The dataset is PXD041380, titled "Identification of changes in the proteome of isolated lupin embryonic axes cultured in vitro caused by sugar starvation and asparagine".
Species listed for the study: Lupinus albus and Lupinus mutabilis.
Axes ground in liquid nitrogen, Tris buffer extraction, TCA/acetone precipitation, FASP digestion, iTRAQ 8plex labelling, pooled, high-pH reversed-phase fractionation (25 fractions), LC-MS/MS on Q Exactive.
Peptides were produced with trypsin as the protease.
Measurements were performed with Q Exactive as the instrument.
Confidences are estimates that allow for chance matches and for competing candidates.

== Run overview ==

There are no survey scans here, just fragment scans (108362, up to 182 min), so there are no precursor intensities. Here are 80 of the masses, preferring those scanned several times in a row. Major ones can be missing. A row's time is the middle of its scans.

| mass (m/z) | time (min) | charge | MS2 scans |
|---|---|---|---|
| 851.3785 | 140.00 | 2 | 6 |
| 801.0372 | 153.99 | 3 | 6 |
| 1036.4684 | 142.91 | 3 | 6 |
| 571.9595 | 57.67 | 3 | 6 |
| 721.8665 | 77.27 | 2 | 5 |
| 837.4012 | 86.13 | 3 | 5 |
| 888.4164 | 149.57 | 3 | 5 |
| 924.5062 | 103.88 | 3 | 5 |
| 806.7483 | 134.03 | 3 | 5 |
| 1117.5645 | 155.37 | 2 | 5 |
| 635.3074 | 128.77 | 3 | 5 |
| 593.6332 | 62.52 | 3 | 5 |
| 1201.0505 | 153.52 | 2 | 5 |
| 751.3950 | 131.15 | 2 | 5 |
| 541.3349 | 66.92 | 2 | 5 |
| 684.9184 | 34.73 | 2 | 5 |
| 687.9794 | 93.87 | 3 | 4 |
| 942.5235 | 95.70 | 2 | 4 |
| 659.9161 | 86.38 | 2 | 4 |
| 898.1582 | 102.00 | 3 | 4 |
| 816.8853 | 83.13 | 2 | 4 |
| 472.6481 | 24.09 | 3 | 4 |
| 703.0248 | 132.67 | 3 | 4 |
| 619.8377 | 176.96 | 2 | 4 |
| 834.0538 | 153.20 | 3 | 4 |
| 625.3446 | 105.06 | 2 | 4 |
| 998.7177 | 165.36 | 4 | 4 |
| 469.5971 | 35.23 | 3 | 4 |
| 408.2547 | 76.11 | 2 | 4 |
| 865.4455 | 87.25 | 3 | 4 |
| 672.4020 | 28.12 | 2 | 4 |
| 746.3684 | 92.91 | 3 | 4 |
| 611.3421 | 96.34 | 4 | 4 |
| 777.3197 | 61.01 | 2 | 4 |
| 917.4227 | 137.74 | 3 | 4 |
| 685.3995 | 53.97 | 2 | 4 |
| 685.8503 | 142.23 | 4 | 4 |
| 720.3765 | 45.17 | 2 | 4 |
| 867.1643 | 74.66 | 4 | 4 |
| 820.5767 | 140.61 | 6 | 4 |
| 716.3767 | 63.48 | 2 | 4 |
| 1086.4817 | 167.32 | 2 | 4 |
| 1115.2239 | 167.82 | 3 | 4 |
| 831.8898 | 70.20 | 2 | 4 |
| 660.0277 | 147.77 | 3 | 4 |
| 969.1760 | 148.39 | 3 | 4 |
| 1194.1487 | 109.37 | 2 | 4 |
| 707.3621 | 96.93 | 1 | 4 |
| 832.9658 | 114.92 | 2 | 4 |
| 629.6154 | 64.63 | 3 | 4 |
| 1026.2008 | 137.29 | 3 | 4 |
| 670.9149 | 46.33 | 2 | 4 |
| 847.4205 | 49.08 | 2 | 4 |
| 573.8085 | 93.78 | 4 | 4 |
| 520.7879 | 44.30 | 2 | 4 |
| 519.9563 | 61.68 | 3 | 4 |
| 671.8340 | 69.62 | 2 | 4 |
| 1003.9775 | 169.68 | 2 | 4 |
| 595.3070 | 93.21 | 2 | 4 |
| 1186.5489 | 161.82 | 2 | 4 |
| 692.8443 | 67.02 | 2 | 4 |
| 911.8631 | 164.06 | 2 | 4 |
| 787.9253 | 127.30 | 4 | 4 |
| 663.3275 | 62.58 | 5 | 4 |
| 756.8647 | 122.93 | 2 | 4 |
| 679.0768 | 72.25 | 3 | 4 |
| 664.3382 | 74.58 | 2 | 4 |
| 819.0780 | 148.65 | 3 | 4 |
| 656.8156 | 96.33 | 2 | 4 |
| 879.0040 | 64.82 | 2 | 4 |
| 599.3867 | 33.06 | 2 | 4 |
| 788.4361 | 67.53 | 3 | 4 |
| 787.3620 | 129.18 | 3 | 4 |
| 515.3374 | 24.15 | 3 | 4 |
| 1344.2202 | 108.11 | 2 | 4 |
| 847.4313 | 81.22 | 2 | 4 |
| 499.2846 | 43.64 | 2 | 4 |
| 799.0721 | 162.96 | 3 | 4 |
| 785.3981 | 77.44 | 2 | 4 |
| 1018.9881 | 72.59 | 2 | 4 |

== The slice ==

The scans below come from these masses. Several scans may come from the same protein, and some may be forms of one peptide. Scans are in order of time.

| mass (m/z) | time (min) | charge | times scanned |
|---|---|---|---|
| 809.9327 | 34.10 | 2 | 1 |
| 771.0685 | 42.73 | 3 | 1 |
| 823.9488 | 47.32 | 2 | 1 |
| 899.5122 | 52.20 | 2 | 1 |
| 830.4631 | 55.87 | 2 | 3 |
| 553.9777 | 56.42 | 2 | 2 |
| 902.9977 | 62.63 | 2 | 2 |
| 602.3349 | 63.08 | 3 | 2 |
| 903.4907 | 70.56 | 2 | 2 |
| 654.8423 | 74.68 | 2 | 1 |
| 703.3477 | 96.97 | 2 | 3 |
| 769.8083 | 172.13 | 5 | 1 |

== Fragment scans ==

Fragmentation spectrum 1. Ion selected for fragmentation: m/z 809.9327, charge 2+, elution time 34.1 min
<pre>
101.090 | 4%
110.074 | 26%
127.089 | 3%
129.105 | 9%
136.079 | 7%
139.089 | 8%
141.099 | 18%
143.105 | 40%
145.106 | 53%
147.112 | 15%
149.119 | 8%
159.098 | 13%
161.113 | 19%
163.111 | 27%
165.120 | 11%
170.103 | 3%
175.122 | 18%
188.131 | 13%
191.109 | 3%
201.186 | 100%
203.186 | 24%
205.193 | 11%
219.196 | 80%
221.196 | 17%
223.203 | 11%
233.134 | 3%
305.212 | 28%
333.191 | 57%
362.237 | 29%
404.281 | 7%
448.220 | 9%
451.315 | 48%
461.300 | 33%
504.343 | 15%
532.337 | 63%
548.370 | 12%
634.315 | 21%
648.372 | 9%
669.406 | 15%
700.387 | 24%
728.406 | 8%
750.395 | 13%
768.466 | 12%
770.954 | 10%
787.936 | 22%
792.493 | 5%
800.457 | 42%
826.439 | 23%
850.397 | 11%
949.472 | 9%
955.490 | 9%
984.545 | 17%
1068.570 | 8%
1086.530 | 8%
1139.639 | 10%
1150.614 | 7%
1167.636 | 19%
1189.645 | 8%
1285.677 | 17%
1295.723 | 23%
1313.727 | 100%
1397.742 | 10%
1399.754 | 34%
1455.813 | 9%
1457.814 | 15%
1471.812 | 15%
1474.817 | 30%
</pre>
Plausible peptides:
1. (itraq8)-GGLHVTDVSN(deam)ASR as its M+1 isotope (prob. 0.90)
Protein: glycerol kinase (LLUT_LOCUS36328, A0AAV1YN96, Lupinus luteus)
Fragment ions: 110.074 is imm. H | 175.122 is y(1)+ | 333.191 is y(3)+ | 362.237 is b(1)+ | 448.220 is y(4)+ | 504.343 is a(3)+ | 532.337 is b(3)+ | 634.315 is y(6)+ | 669.406 is b(4)+ | 768.466 is b(5)+ | 850.397 is y(8)+ | 949.472 is y(9)+ | 984.545 is b(7)+ | 1086.530 is y(10)+ | 1285.677 is b(10)+

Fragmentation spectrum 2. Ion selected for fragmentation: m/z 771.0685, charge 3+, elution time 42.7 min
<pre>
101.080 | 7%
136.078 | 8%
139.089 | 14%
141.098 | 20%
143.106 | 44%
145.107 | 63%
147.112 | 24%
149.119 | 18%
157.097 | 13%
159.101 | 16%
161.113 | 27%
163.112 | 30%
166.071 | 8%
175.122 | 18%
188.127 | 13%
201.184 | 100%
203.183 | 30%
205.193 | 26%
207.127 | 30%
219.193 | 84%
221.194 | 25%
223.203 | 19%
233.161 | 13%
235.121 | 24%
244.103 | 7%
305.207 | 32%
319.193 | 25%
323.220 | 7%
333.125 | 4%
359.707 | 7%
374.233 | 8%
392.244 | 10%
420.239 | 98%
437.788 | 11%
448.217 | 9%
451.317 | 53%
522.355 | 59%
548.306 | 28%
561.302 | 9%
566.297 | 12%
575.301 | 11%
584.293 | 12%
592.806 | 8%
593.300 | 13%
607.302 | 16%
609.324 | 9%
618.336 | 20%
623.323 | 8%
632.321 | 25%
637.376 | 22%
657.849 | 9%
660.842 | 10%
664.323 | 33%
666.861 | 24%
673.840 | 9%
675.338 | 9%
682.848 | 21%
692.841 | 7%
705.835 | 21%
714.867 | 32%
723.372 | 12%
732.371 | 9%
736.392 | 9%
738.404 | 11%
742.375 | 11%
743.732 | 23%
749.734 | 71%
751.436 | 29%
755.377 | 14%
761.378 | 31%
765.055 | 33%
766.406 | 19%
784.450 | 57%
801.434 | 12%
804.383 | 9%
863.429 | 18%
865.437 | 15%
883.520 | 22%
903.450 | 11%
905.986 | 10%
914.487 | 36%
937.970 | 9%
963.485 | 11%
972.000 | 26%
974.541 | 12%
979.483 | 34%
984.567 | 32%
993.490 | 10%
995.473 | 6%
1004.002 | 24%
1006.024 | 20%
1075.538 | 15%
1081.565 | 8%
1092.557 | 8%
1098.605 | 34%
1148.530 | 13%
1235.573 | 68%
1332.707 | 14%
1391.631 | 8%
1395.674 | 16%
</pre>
Plausible peptides:
1. (itraq8)-N(deam)QVAM(ox)NPHNTVFDAK(itraq8) (prob. 0.98)
Protein: a variant or close relative of Putative Heat shock protein 70 family (Lalb_Chr25g0289601, A0A6A4NDZ9, Lupinus albus)
Fragment ions: 319.193 is y(3)++ | 333.125 is int. AM(ox)N | 392.244 is a(1)+ | 420.239 is b(1)+ | 451.317 is y(1)+ | 522.355 is y(2)+ | 548.306 is b(2)+ | 607.302 is b(8)++ | 609.324 is y(8)-H2O++ | 618.336 is y(8)++ | 637.376 is y(3)+ | 657.849 is y(9)-H2O++ | 664.323 is b(9)++ | 666.861 is y(9)++ | 705.835 is b(10)-H2O++ | 714.867 is y(10)-H2O++ | 749.734 is parent-CH4SO+++ | 755.377 is b(11)-H2O++ | 765.055 is parent-H2O+++ | 784.450 is y(4)+ | 865.437 is b(5)+ | 883.520 is y(5)+ | 937.970 is y(14)-NH3++ | 979.483 is b(6)+ | 984.567 is y(6)+ | 1081.565 is y(7)-NH3+ | 1098.605 is y(7)+ | 1332.707 is y(9)+

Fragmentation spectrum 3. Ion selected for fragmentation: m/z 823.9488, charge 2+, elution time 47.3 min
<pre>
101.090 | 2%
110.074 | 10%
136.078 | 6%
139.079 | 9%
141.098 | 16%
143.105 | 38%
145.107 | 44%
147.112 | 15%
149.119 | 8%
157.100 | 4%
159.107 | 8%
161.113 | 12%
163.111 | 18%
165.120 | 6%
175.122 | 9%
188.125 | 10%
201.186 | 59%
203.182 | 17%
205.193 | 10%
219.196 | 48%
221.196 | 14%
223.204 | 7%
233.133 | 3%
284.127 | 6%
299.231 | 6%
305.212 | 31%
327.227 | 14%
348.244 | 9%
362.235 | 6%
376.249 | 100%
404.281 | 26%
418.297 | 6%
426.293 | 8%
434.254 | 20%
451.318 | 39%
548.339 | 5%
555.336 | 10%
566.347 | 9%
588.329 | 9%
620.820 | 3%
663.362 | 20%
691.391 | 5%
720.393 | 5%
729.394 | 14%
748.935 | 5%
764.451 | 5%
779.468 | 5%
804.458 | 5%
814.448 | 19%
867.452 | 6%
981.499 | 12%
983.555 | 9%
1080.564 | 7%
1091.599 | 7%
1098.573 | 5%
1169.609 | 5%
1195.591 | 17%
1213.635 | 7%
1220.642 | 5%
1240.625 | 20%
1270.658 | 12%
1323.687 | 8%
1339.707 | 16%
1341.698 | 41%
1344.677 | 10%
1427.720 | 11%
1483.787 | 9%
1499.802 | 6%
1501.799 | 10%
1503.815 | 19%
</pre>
Plausible peptides:
1. (itraq8)-ATADGFNVDK(itraq8) as its M+1 isotope (prob. 0.90)
Protein: glycerol kinase (LLUT_LOCUS36328, A0AAV1YN96, Lupinus luteus)
Fragment ions: 305.212 is cleaved tag | 376.249 is b(1)+ | 451.318 is y(1)+ | 548.339 is b(3)+ | 566.347 is y(2)+ | 663.362 is b(4)+ | 720.393 is b(5)+ | 779.468 is y(4)+ | 814.448 is parent-H2O++ | 867.452 is b(6)+ | 981.499 is b(7)+ | 983.555 is y(6)+ | 1080.564 is b(8)+ | 1098.573 is y(7)+ | 1169.609 is y(8)+ | 1195.591 is b(9)+ | 1270.658 is y(9)+

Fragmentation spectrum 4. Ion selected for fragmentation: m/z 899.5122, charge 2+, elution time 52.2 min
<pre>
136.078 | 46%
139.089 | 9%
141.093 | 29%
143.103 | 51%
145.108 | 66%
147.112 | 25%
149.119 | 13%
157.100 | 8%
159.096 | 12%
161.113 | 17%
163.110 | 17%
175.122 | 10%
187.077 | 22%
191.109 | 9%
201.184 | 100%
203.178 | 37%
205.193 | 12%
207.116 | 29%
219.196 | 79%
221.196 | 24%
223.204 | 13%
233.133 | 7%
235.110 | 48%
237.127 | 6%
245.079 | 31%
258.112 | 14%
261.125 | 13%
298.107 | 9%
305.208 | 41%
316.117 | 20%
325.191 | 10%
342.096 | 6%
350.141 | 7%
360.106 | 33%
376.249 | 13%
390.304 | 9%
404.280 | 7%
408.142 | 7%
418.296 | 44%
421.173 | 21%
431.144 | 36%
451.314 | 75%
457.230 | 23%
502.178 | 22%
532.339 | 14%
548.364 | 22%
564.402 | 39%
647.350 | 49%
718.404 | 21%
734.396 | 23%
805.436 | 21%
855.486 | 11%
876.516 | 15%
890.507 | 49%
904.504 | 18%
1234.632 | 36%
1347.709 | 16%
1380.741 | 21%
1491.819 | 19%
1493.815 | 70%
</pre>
Plausible peptides:
1. (itraq8)-LNDASVQSDIK(itraq8) (prob. 0.90)
Protein: a variant or close relative of Putative Heat shock protein 70 family (Lalb_Chr25g0289601, A0A6A4NDZ9, Lupinus albus)
Fragment ions: 390.304 is a(1)+ | 418.296 is b(1)+ | 451.314 is y(1)+ | 532.339 is b(2)+ | 564.402 is y(2)+ | 718.404 is b(4)+ | 805.436 is b(5)+ | 876.516 is y(5)-H2O+ | 890.507 is parent-H2O++ | 904.504 is b(6)+ | 1234.632 is b(9)+ | 1347.709 is b(10)+ | 1380.741 is y(10)+

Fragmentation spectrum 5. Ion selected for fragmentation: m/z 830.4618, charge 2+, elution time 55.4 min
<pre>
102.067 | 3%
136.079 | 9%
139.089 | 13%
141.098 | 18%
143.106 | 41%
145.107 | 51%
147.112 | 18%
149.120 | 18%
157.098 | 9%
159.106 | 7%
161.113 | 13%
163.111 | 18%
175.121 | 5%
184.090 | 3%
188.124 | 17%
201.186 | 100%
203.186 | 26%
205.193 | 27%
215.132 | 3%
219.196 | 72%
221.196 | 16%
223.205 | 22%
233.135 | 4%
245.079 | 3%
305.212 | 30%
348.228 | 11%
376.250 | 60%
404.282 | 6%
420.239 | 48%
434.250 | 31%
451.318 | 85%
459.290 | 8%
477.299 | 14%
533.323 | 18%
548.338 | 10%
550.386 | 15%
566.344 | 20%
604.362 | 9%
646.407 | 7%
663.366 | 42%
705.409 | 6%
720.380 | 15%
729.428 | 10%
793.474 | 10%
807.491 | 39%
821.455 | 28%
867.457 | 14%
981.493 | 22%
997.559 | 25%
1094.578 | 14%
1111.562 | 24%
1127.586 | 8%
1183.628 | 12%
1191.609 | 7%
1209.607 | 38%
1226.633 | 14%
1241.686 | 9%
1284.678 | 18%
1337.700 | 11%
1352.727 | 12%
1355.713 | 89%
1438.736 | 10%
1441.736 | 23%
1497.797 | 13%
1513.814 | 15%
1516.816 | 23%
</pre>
Plausible peptides: unidentified

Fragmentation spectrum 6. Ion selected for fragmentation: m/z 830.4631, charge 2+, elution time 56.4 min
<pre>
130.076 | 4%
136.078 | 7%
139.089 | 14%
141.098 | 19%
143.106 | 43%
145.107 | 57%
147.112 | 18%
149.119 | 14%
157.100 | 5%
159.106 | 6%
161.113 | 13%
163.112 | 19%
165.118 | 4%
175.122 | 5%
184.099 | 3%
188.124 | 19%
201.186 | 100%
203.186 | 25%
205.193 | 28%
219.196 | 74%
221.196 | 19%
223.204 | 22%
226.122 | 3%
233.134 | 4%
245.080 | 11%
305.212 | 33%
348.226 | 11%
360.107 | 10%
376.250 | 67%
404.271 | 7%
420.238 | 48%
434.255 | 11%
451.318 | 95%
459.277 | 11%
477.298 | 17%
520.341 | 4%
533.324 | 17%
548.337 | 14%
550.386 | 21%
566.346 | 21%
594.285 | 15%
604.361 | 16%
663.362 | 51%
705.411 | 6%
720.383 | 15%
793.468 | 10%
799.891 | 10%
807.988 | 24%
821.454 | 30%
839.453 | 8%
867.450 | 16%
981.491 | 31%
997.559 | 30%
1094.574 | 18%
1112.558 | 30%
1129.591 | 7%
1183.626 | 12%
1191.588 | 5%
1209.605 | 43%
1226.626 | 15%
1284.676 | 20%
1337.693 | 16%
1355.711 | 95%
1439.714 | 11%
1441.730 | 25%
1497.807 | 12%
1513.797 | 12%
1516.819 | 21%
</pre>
Plausible peptides: no confident match

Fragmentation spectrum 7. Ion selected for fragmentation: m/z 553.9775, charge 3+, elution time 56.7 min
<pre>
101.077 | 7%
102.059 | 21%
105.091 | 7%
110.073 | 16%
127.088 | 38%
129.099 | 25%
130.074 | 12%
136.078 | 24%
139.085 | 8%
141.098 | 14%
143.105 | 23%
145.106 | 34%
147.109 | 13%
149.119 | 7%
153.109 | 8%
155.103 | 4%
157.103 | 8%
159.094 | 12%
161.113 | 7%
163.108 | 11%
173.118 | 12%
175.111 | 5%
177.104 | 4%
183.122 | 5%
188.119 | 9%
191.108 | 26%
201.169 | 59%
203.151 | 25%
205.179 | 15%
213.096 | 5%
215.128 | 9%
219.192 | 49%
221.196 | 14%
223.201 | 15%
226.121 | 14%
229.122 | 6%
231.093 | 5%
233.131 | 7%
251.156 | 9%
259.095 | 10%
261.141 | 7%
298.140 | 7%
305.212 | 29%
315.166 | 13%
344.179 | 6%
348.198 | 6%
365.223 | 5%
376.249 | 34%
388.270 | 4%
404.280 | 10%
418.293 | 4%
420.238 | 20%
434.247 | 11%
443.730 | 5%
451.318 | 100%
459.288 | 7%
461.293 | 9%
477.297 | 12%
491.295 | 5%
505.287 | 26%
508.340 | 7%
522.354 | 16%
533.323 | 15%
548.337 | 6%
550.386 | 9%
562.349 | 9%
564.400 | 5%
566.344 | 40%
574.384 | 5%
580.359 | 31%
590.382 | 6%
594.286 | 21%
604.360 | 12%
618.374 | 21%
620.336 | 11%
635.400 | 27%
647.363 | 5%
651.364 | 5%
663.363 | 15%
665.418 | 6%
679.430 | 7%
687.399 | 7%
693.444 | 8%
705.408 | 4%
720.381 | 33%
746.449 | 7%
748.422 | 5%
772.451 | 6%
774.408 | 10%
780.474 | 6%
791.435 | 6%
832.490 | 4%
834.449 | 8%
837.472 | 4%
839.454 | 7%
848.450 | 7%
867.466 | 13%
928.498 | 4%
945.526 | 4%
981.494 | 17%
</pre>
Plausible peptides: no reliable match

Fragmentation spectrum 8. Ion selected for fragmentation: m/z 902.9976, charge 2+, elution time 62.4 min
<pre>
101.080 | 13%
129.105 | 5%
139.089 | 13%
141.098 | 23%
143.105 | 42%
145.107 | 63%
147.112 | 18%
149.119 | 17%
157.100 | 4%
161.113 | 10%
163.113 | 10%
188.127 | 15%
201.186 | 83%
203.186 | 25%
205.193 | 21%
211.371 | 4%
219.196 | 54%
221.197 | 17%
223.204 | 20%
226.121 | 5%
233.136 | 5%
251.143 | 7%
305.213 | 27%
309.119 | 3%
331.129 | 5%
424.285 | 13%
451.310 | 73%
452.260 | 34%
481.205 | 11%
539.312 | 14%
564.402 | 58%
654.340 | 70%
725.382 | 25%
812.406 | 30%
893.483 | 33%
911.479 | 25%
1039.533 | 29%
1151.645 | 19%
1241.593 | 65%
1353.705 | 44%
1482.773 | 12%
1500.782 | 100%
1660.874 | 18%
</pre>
Plausible peptides:
1. (itraq8)-FSDASVQSDIK(itraq8) (prob. 0.99)
Protein: a variant or close relative of Putative Heat shock protein 70 family (Lalb_Chr25g0289601, A0A6A4NDZ9, Lupinus albus)
Fragment ions: 305.213 is cleaved tag | 424.285 is a(1)+ | 451.310 is y(1)+ | 539.312 is b(2)+ | 564.402 is y(2)+ | 654.340 is b(3)+ | 725.382 is b(4)+ | 812.406 is b(5)+ | 911.479 is b(6)+ | 1039.533 is b(7)+ | 1151.645 is y(8)+ | 1241.593 is b(9)+ | 1353.705 is y(10)+

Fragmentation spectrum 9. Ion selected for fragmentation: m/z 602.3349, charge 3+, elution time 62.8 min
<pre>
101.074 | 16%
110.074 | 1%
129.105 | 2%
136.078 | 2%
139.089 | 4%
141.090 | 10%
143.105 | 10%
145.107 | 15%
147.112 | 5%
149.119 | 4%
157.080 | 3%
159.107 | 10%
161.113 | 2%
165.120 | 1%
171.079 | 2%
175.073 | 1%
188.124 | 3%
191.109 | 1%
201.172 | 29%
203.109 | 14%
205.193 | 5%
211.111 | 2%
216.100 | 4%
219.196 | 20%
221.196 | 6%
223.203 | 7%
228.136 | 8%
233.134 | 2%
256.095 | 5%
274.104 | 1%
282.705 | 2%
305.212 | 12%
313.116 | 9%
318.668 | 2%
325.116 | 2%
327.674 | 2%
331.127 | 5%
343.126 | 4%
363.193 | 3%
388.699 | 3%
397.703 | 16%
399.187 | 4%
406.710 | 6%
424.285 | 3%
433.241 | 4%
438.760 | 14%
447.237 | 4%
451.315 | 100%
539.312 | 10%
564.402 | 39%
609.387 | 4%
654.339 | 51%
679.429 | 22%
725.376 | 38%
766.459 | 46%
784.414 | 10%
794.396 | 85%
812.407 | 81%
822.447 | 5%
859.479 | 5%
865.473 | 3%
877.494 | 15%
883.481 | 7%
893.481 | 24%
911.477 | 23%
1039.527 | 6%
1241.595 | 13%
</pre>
The same neutral mass as scan 8, in a different charge state and at about the same time. Shared peaks include scan 8's b(3)+, b(4)+, b(5)+, b(6)+, b(7)+, b(9)+, y(1)+ and y(2)+.
Plausible peptides:
1. (itraq8)-FSDASVQSDIK(itraq8) (prob. 0.99)
Protein: a variant or close relative of Putative Heat shock protein 70 family (Lalb_Chr25g0289601, A0A6A4NDZ9, Lupinus albus)
Fragment ions: 228.136 is int. VQ | 256.095 is int. SDA-H2O | 274.104 is int. SDA | 282.705 is y(2)++ | 305.212 is cleaved tag | 313.116 is int. QSD-H2O | 331.127 is int. QSD | 424.285 is a(1)+ | 438.760 is y(5)-H2O++ | 451.315 is y(1)+ | 539.312 is b(2)+ | 564.402 is y(2)+ | 654.339 is b(3)+ | 679.429 is y(3)+ | 725.376 is b(4)+ | 766.459 is y(4)+ | 784.414 is a(5)+ | 794.396 is b(5)-H2O+ | 812.407 is b(5)+ | 877.494 is y(5)-NH3+ | 883.481 is a(6)+ | 911.477 is b(6)+ | 1039.527 is b(7)+ | 1241.595 is b(9)+

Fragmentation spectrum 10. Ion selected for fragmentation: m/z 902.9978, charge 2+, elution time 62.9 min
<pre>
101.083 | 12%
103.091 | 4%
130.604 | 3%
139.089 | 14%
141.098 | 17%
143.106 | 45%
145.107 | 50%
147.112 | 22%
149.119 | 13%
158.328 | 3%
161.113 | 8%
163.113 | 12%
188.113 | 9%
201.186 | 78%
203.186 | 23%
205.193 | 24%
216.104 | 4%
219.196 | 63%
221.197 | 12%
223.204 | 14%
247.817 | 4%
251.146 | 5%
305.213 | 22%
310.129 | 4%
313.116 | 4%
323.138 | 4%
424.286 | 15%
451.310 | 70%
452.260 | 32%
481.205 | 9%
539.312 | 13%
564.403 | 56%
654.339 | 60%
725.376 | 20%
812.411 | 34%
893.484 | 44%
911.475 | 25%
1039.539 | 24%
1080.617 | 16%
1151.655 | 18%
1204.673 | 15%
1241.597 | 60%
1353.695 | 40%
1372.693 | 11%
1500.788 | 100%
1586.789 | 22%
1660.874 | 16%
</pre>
The same precursor as scan 8. The peaks in common include scan 8's b(5)+, b(6)+, b(7)+, b(9)+, y(1)+, y(2)+, y(8)+ and y(10)+.
Plausible peptides:
1. (itraq8)-FSDASVQSDIK(itraq8) (prob. 0.99)
Protein: a variant or close relative of Putative Heat shock protein 70 family (Lalb_Chr25g0289601, A0A6A4NDZ9, Lupinus albus)
Fragment ions: 305.213 is cleaved tag | 424.286 is a(1)+ | 451.310 is y(1)+ | 539.312 is b(2)+ | 564.403 is y(2)+ | 654.339 is b(3)+ | 725.376 is b(4)+ | 812.411 is b(5)+ | 911.475 is b(6)+ | 1039.539 is b(7)+ | 1080.617 is y(7)+ | 1151.655 is y(8)+ | 1241.597 is b(9)+ | 1353.695 is y(10)+

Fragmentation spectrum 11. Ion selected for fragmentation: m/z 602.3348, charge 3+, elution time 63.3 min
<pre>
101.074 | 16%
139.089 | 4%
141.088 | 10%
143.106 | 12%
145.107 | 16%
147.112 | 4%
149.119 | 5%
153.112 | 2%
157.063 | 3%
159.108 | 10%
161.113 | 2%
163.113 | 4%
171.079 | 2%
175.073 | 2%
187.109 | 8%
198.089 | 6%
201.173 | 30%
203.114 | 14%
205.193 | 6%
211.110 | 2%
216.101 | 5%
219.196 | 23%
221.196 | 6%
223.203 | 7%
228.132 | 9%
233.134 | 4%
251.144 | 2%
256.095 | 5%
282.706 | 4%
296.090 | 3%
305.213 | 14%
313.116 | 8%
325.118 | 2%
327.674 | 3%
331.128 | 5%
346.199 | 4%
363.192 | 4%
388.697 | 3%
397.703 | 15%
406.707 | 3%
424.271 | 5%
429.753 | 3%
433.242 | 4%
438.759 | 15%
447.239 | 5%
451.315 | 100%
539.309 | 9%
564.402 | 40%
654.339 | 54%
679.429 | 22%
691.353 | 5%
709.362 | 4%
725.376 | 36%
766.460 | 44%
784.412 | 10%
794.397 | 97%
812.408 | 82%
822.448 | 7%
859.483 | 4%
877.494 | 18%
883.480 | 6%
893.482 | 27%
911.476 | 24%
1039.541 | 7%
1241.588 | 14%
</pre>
The same precursor as scan 9. Recurring here: that scan's b(6)+, b(7)+, b(9)+, y(1)+, y(2)+, y(2)++, y(3)+ and y(4)+.
Plausible peptides:
1. (itraq8)-FSDASVQSDIK(itraq8) (prob. 0.99)
Protein: a variant or close relative of Putative Heat shock protein 70 family (Lalb_Chr25g0289601, A0A6A4NDZ9, Lupinus albus)
Fragment ions: 187.109 is int. SV | 228.132 is int. VQ | 282.706 is y(2)++ | 305.213 is cleaved tag | 438.759 is y(5)-H2O++ | 451.315 is y(1)+ | 539.309 is b(2)+ | 564.402 is y(2)+ | 654.339 is b(3)+ | 679.429 is y(3)+ | 725.376 is b(4)+ | 766.460 is y(4)+ | 784.412 is a(5)+ | 794.397 is b(5)-H2O+ | 812.408 is b(5)+ | 877.494 is y(5)-NH3+ | 883.480 is a(6)+ | 911.476 is b(6)+ | 1039.541 is b(7)+ | 1241.588 is b(9)+

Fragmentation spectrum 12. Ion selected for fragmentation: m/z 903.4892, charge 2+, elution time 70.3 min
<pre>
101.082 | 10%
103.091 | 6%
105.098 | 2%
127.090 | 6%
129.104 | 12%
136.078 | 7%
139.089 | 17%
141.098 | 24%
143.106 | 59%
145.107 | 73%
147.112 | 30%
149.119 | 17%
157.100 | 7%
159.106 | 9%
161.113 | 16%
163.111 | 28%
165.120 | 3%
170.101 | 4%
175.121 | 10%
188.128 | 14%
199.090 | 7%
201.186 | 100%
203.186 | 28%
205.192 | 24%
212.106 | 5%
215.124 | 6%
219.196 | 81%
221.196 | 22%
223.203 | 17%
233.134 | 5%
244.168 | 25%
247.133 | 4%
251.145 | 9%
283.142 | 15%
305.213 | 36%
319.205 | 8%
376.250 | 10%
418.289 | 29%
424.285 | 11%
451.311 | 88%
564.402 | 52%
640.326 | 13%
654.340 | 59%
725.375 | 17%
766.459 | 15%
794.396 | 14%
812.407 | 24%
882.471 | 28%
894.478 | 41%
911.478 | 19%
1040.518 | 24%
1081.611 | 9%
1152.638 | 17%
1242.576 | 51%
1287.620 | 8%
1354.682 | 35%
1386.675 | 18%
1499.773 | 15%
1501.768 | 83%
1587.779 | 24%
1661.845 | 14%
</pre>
Against scan 9, the neutral mass is about 0.98 Da heavier. The peaks in common include that scan's b(3)+, b(4)+, b(5)+, b(6)+, y(2)+ and y(4)+. Shifted by that mass: that scan's b(7)+ to 1040.518, b(9)+ to 1242.576.
Plausible peptides:
1. (itraq8)-FSDASVQ(deam)SDIK(itraq8) (prob. 0.99)
Protein: a variant or close relative of Putative Heat shock protein 70 family (Lalb_Chr25g0289601, A0A6A4NDZ9, Lupinus albus)
Fragment ions: 305.213 is cleaved tag | 424.285 is a(1)+ | 564.402 is y(2)+ | 654.340 is b(3)+ | 725.375 is b(4)+ | 766.459 is y(4)+ | 794.396 is b(5)-H2O+ | 812.407 is b(5)+ | 894.478 is parent-H2O++ | 911.478 is b(6)+ | 1040.518 is b(7)+ | 1081.611 is y(7)+ | 1152.638 is y(8)+ | 1242.576 is b(9)+

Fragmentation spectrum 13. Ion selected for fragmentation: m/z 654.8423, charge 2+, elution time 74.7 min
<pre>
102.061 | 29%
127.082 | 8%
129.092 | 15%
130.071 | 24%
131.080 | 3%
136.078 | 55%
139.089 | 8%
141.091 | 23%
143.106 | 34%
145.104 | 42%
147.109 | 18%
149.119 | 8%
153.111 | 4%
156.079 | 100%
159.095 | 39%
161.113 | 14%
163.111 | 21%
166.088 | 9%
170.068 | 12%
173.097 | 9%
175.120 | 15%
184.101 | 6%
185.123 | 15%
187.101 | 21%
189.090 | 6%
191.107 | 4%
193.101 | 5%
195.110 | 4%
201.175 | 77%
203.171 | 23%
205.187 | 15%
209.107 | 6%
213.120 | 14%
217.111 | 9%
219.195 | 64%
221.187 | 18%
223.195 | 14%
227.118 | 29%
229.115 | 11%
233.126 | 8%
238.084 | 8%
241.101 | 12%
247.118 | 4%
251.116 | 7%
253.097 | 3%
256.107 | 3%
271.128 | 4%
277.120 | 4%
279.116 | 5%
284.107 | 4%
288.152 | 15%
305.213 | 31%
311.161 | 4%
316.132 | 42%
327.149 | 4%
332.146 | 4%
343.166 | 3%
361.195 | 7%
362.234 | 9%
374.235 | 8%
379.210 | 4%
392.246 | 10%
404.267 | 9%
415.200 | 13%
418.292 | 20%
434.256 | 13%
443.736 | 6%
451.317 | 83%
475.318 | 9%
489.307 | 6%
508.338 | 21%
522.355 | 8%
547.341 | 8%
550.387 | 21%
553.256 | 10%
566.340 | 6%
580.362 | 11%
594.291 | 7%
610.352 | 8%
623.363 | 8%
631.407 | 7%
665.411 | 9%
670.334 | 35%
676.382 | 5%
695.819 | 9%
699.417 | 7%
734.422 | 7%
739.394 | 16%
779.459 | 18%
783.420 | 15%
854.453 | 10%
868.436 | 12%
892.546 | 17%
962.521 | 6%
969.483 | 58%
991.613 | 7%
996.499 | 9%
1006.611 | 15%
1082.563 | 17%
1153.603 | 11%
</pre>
Plausible peptides:
1. (itraq8)-SYDLADLAH (prob. 0.99)
Protein: glycerol kinase (LLUT_LOCUS36328, A0AAV1YN96, Lupinus luteus)
Fragment ions: 136.078 is imm. Y | 156.079 is y(1)+ | 227.118 is y(2)+ | 305.213 is cleaved tag | 392.246 is b(1)+ | 670.334 is b(3)+ | 783.420 is b(4)+ | 854.453 is b(5)+ | 969.483 is b(6)+ | 1082.563 is b(7)+ | 1153.603 is b(8)+

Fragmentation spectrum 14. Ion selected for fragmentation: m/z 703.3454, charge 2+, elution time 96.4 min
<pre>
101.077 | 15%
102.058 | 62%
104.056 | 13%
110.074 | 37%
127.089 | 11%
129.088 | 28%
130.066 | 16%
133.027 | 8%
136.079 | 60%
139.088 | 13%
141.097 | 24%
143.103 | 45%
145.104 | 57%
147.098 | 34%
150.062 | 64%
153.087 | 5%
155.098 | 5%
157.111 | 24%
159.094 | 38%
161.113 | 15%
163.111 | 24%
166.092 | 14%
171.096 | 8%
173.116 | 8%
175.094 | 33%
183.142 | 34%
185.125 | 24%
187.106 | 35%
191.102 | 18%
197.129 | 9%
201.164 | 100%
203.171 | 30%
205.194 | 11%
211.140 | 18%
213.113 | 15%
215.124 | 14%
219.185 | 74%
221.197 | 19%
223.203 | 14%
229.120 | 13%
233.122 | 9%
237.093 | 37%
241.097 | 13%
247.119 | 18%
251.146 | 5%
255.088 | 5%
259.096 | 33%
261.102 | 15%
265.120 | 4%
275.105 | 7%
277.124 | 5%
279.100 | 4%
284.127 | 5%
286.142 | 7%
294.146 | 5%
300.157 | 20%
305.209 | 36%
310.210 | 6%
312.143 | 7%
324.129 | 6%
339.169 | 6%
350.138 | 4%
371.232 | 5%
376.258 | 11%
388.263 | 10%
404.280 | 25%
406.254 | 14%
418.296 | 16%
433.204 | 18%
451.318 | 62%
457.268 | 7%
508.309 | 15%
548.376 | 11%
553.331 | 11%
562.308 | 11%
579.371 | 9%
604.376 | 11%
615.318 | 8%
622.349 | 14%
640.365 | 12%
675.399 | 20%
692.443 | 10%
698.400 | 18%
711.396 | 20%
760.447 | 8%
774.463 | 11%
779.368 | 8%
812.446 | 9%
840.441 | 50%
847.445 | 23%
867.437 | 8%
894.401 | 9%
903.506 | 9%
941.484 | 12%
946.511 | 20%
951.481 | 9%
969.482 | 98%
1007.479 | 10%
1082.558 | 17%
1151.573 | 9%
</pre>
Plausible peptides:
1. (itraq8)-TFSAEEISSM (prob. 0.99)
Protein: a variant or close relative of Putative Heat shock protein 70 family (Lalb_Chr25g0289601, A0A6A4NDZ9, Lupinus albus)
Fragment ions: 104.056 is imm. M | 237.093 is y(2)+ | 406.254 is b(1)+ | 553.331 is b(2)+ | 622.349 is b(3)-H2O+ | 640.365 is b(3)+ | 711.396 is b(4)+ | 812.446 is a(5)+ | 840.441 is b(5)+ | 941.484 is a(6)+ | 951.481 is b(6)-H2O+ | 969.482 is b(6)+ | 1082.558 is b(7)+ | 1151.573 is b(8)-H2O+

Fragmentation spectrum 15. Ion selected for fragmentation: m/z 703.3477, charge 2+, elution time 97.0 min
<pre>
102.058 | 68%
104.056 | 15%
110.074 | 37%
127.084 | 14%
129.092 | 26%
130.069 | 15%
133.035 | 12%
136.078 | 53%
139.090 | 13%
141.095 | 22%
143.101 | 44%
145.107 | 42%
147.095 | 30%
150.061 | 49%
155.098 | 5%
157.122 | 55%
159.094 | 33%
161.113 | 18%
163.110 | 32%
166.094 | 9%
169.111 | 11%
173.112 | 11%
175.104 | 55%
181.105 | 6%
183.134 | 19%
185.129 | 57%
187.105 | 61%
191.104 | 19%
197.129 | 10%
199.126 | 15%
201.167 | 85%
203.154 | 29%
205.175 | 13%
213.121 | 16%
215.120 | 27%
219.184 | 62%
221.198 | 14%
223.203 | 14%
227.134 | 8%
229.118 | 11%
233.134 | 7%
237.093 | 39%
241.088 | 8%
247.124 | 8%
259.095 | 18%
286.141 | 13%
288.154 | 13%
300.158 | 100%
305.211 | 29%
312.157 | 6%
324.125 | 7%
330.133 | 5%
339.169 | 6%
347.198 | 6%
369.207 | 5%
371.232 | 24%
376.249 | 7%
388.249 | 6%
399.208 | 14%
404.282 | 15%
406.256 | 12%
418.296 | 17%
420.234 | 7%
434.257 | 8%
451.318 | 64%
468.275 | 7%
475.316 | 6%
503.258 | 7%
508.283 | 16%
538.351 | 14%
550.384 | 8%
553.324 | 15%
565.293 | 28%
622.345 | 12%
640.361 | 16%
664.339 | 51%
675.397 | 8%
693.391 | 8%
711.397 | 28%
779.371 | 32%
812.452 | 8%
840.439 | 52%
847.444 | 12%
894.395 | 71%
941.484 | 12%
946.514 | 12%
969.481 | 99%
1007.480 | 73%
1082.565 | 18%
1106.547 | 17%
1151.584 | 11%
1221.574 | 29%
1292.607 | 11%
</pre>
Same precursor as scan 14. Shared peaks include scan 14's b(1)+, b(2)+, b(3)+, b(4)+, b(5)+, b(6)+, b(7)+ and y(2)+.
Plausible peptides:
1. (itraq8)-TFSAEEISSM (prob. 0.99)
Protein: a variant or close relative of Putative Heat shock protein 70 family (Lalb_Chr25g0289601, A0A6A4NDZ9, Lupinus albus)
Fragment ions: 150.061 is y(1)+ | 237.093 is y(2)+ | 305.211 is cleaved tag | 324.125 is y(3)+ | 406.256 is b(1)+ | 553.324 is b(2)+ | 622.345 is b(3)-H2O+ | 640.361 is b(3)+ | 693.391 is b(4)-H2O+ | 711.397 is b(4)+ | 840.439 is b(5)+ | 941.484 is a(6)+ | 969.481 is b(6)+ | 1082.565 is b(7)+ | 1151.584 is b(8)-H2O+

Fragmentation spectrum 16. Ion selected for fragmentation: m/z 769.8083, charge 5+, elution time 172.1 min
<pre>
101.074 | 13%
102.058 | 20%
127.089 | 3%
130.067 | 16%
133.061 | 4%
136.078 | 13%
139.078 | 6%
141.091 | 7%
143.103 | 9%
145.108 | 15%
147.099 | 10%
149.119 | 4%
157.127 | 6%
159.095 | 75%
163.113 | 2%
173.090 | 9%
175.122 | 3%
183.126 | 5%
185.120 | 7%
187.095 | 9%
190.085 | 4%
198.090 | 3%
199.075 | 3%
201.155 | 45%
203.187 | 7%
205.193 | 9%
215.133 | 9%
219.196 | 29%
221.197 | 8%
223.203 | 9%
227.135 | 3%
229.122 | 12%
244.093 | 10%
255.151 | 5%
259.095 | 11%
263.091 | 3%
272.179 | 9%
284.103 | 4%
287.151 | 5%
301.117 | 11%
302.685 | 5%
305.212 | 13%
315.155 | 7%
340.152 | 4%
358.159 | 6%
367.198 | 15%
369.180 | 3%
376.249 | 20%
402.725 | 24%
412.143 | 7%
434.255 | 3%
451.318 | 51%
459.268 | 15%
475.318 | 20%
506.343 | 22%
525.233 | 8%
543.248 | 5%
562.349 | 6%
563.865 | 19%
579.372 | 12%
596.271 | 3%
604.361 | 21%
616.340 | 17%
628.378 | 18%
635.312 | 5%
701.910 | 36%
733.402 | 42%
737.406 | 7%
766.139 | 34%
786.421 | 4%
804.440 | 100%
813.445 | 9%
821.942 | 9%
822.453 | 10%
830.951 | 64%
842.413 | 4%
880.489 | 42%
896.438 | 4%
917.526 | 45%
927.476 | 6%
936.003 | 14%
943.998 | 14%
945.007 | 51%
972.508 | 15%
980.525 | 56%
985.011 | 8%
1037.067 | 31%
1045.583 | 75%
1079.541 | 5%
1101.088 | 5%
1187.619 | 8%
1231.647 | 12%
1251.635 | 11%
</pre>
Plausible peptides:
1. (itraq8)-AVEEAIQWLEGNQLAEVEEFEDK(itraq8)QK(itraq8) (prob. 0.90)
Protein: a variant or close relative of Putative Heat shock protein 70 family (Lalb_Chr25g0289601, A0A6A4NDZ9, Lupinus albus)
Fragment ions: 305.212 is cleaved tag | 340.152 is int. VEE-H2O | 358.159 is int. VEE | 376.249 is b(1)+ | 451.318 is y(1)+ | 475.318 is b(2)+ | 506.343 is y(3)++ | 562.349 is y(2)-NH3+ | 579.372 is y(2)+ | 604.361 is b(3)+ | 628.378 is y(5)++ | 701.910 is y(6)++ | 733.402 is b(4)+ | 786.421 is b(5)-H2O+ | 804.440 is b(5)+ | 821.942 is y(8)-H2O++ | 830.951 is y(8)++ | 880.489 is y(9)++ | 917.526 is b(6)+ | 936.003 is y(10)-H2O++ | 945.007 is y(10)++ | 980.525 is y(11)++ | 1037.067 is y(12)++ | 1045.583 is b(7)+ | 1101.088 is y(13)++

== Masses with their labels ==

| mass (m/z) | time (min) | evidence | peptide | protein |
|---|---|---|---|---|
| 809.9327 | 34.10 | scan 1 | (itraq8)-GGLHVTDVSN(deam)ASR as its M+1 isotope | glycerol kinase (A0AAV1YN96) |
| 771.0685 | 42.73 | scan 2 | (itraq8)-N(deam)QVAM(ox)NPHNTVFDAK(itraq8) | a variant or close relative of Putative Heat shock protein 70 family (A0A6A4NDZ9) |
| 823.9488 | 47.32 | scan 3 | (itraq8)-ATADGFNVDK(itraq8) as its M+1 isotope | glycerol kinase (A0AAV1YN96) |
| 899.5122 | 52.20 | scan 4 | (itraq8)-LNDASVQSDIK(itraq8) | a variant or close relative of Putative Heat shock protein 70 family (A0A6A4NDZ9) |
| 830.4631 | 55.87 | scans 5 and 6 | unassigned | - |
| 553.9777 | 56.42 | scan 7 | unassigned | - |
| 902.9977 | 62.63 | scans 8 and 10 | (itraq8)-FSDASVQSDIK(itraq8) | a variant or close relative of Putative Heat shock protein 70 family (A0A6A4NDZ9) |
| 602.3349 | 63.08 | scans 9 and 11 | (itraq8)-FSDASVQSDIK(itraq8) | a variant or close relative of Putative Heat shock protein 70 family (A0A6A4NDZ9) |
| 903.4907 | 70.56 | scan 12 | (itraq8)-FSDASVQ(deam)SDIK(itraq8) | a variant or close relative of Putative Heat shock protein 70 family (A0A6A4NDZ9) |
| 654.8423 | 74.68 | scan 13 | (itraq8)-SYDLADLAH | glycerol kinase (A0AAV1YN96) |
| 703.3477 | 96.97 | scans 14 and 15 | (itraq8)-TFSAEEISSM | a variant or close relative of Putative Heat shock protein 70 family (A0A6A4NDZ9) |
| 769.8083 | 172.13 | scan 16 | (itraq8)-AVEEAIQWLEGNQLAEVEEFEDK(itraq8)QK(itraq8) | a variant or close relative of Putative Heat shock protein 70 family (A0A6A4NDZ9) |

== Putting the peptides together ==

- Scans 1, 3 and 13: 3 peptides of glycerol kinase (LLUT_LOCUS36328, A0AAV1YN96, Lupinus luteus). These scans cover residues 69-78, 187-199 and 509-517 of its 517 residues.
- Scans 2, 4, 8, 9, 10, 11, 12, 14, 15 and 16: 5 peptides of Putative Heat shock protein 70 family (Lalb_Chr25g0289601, A0A6A4NDZ9, Lupinus albus) or of its close relatives.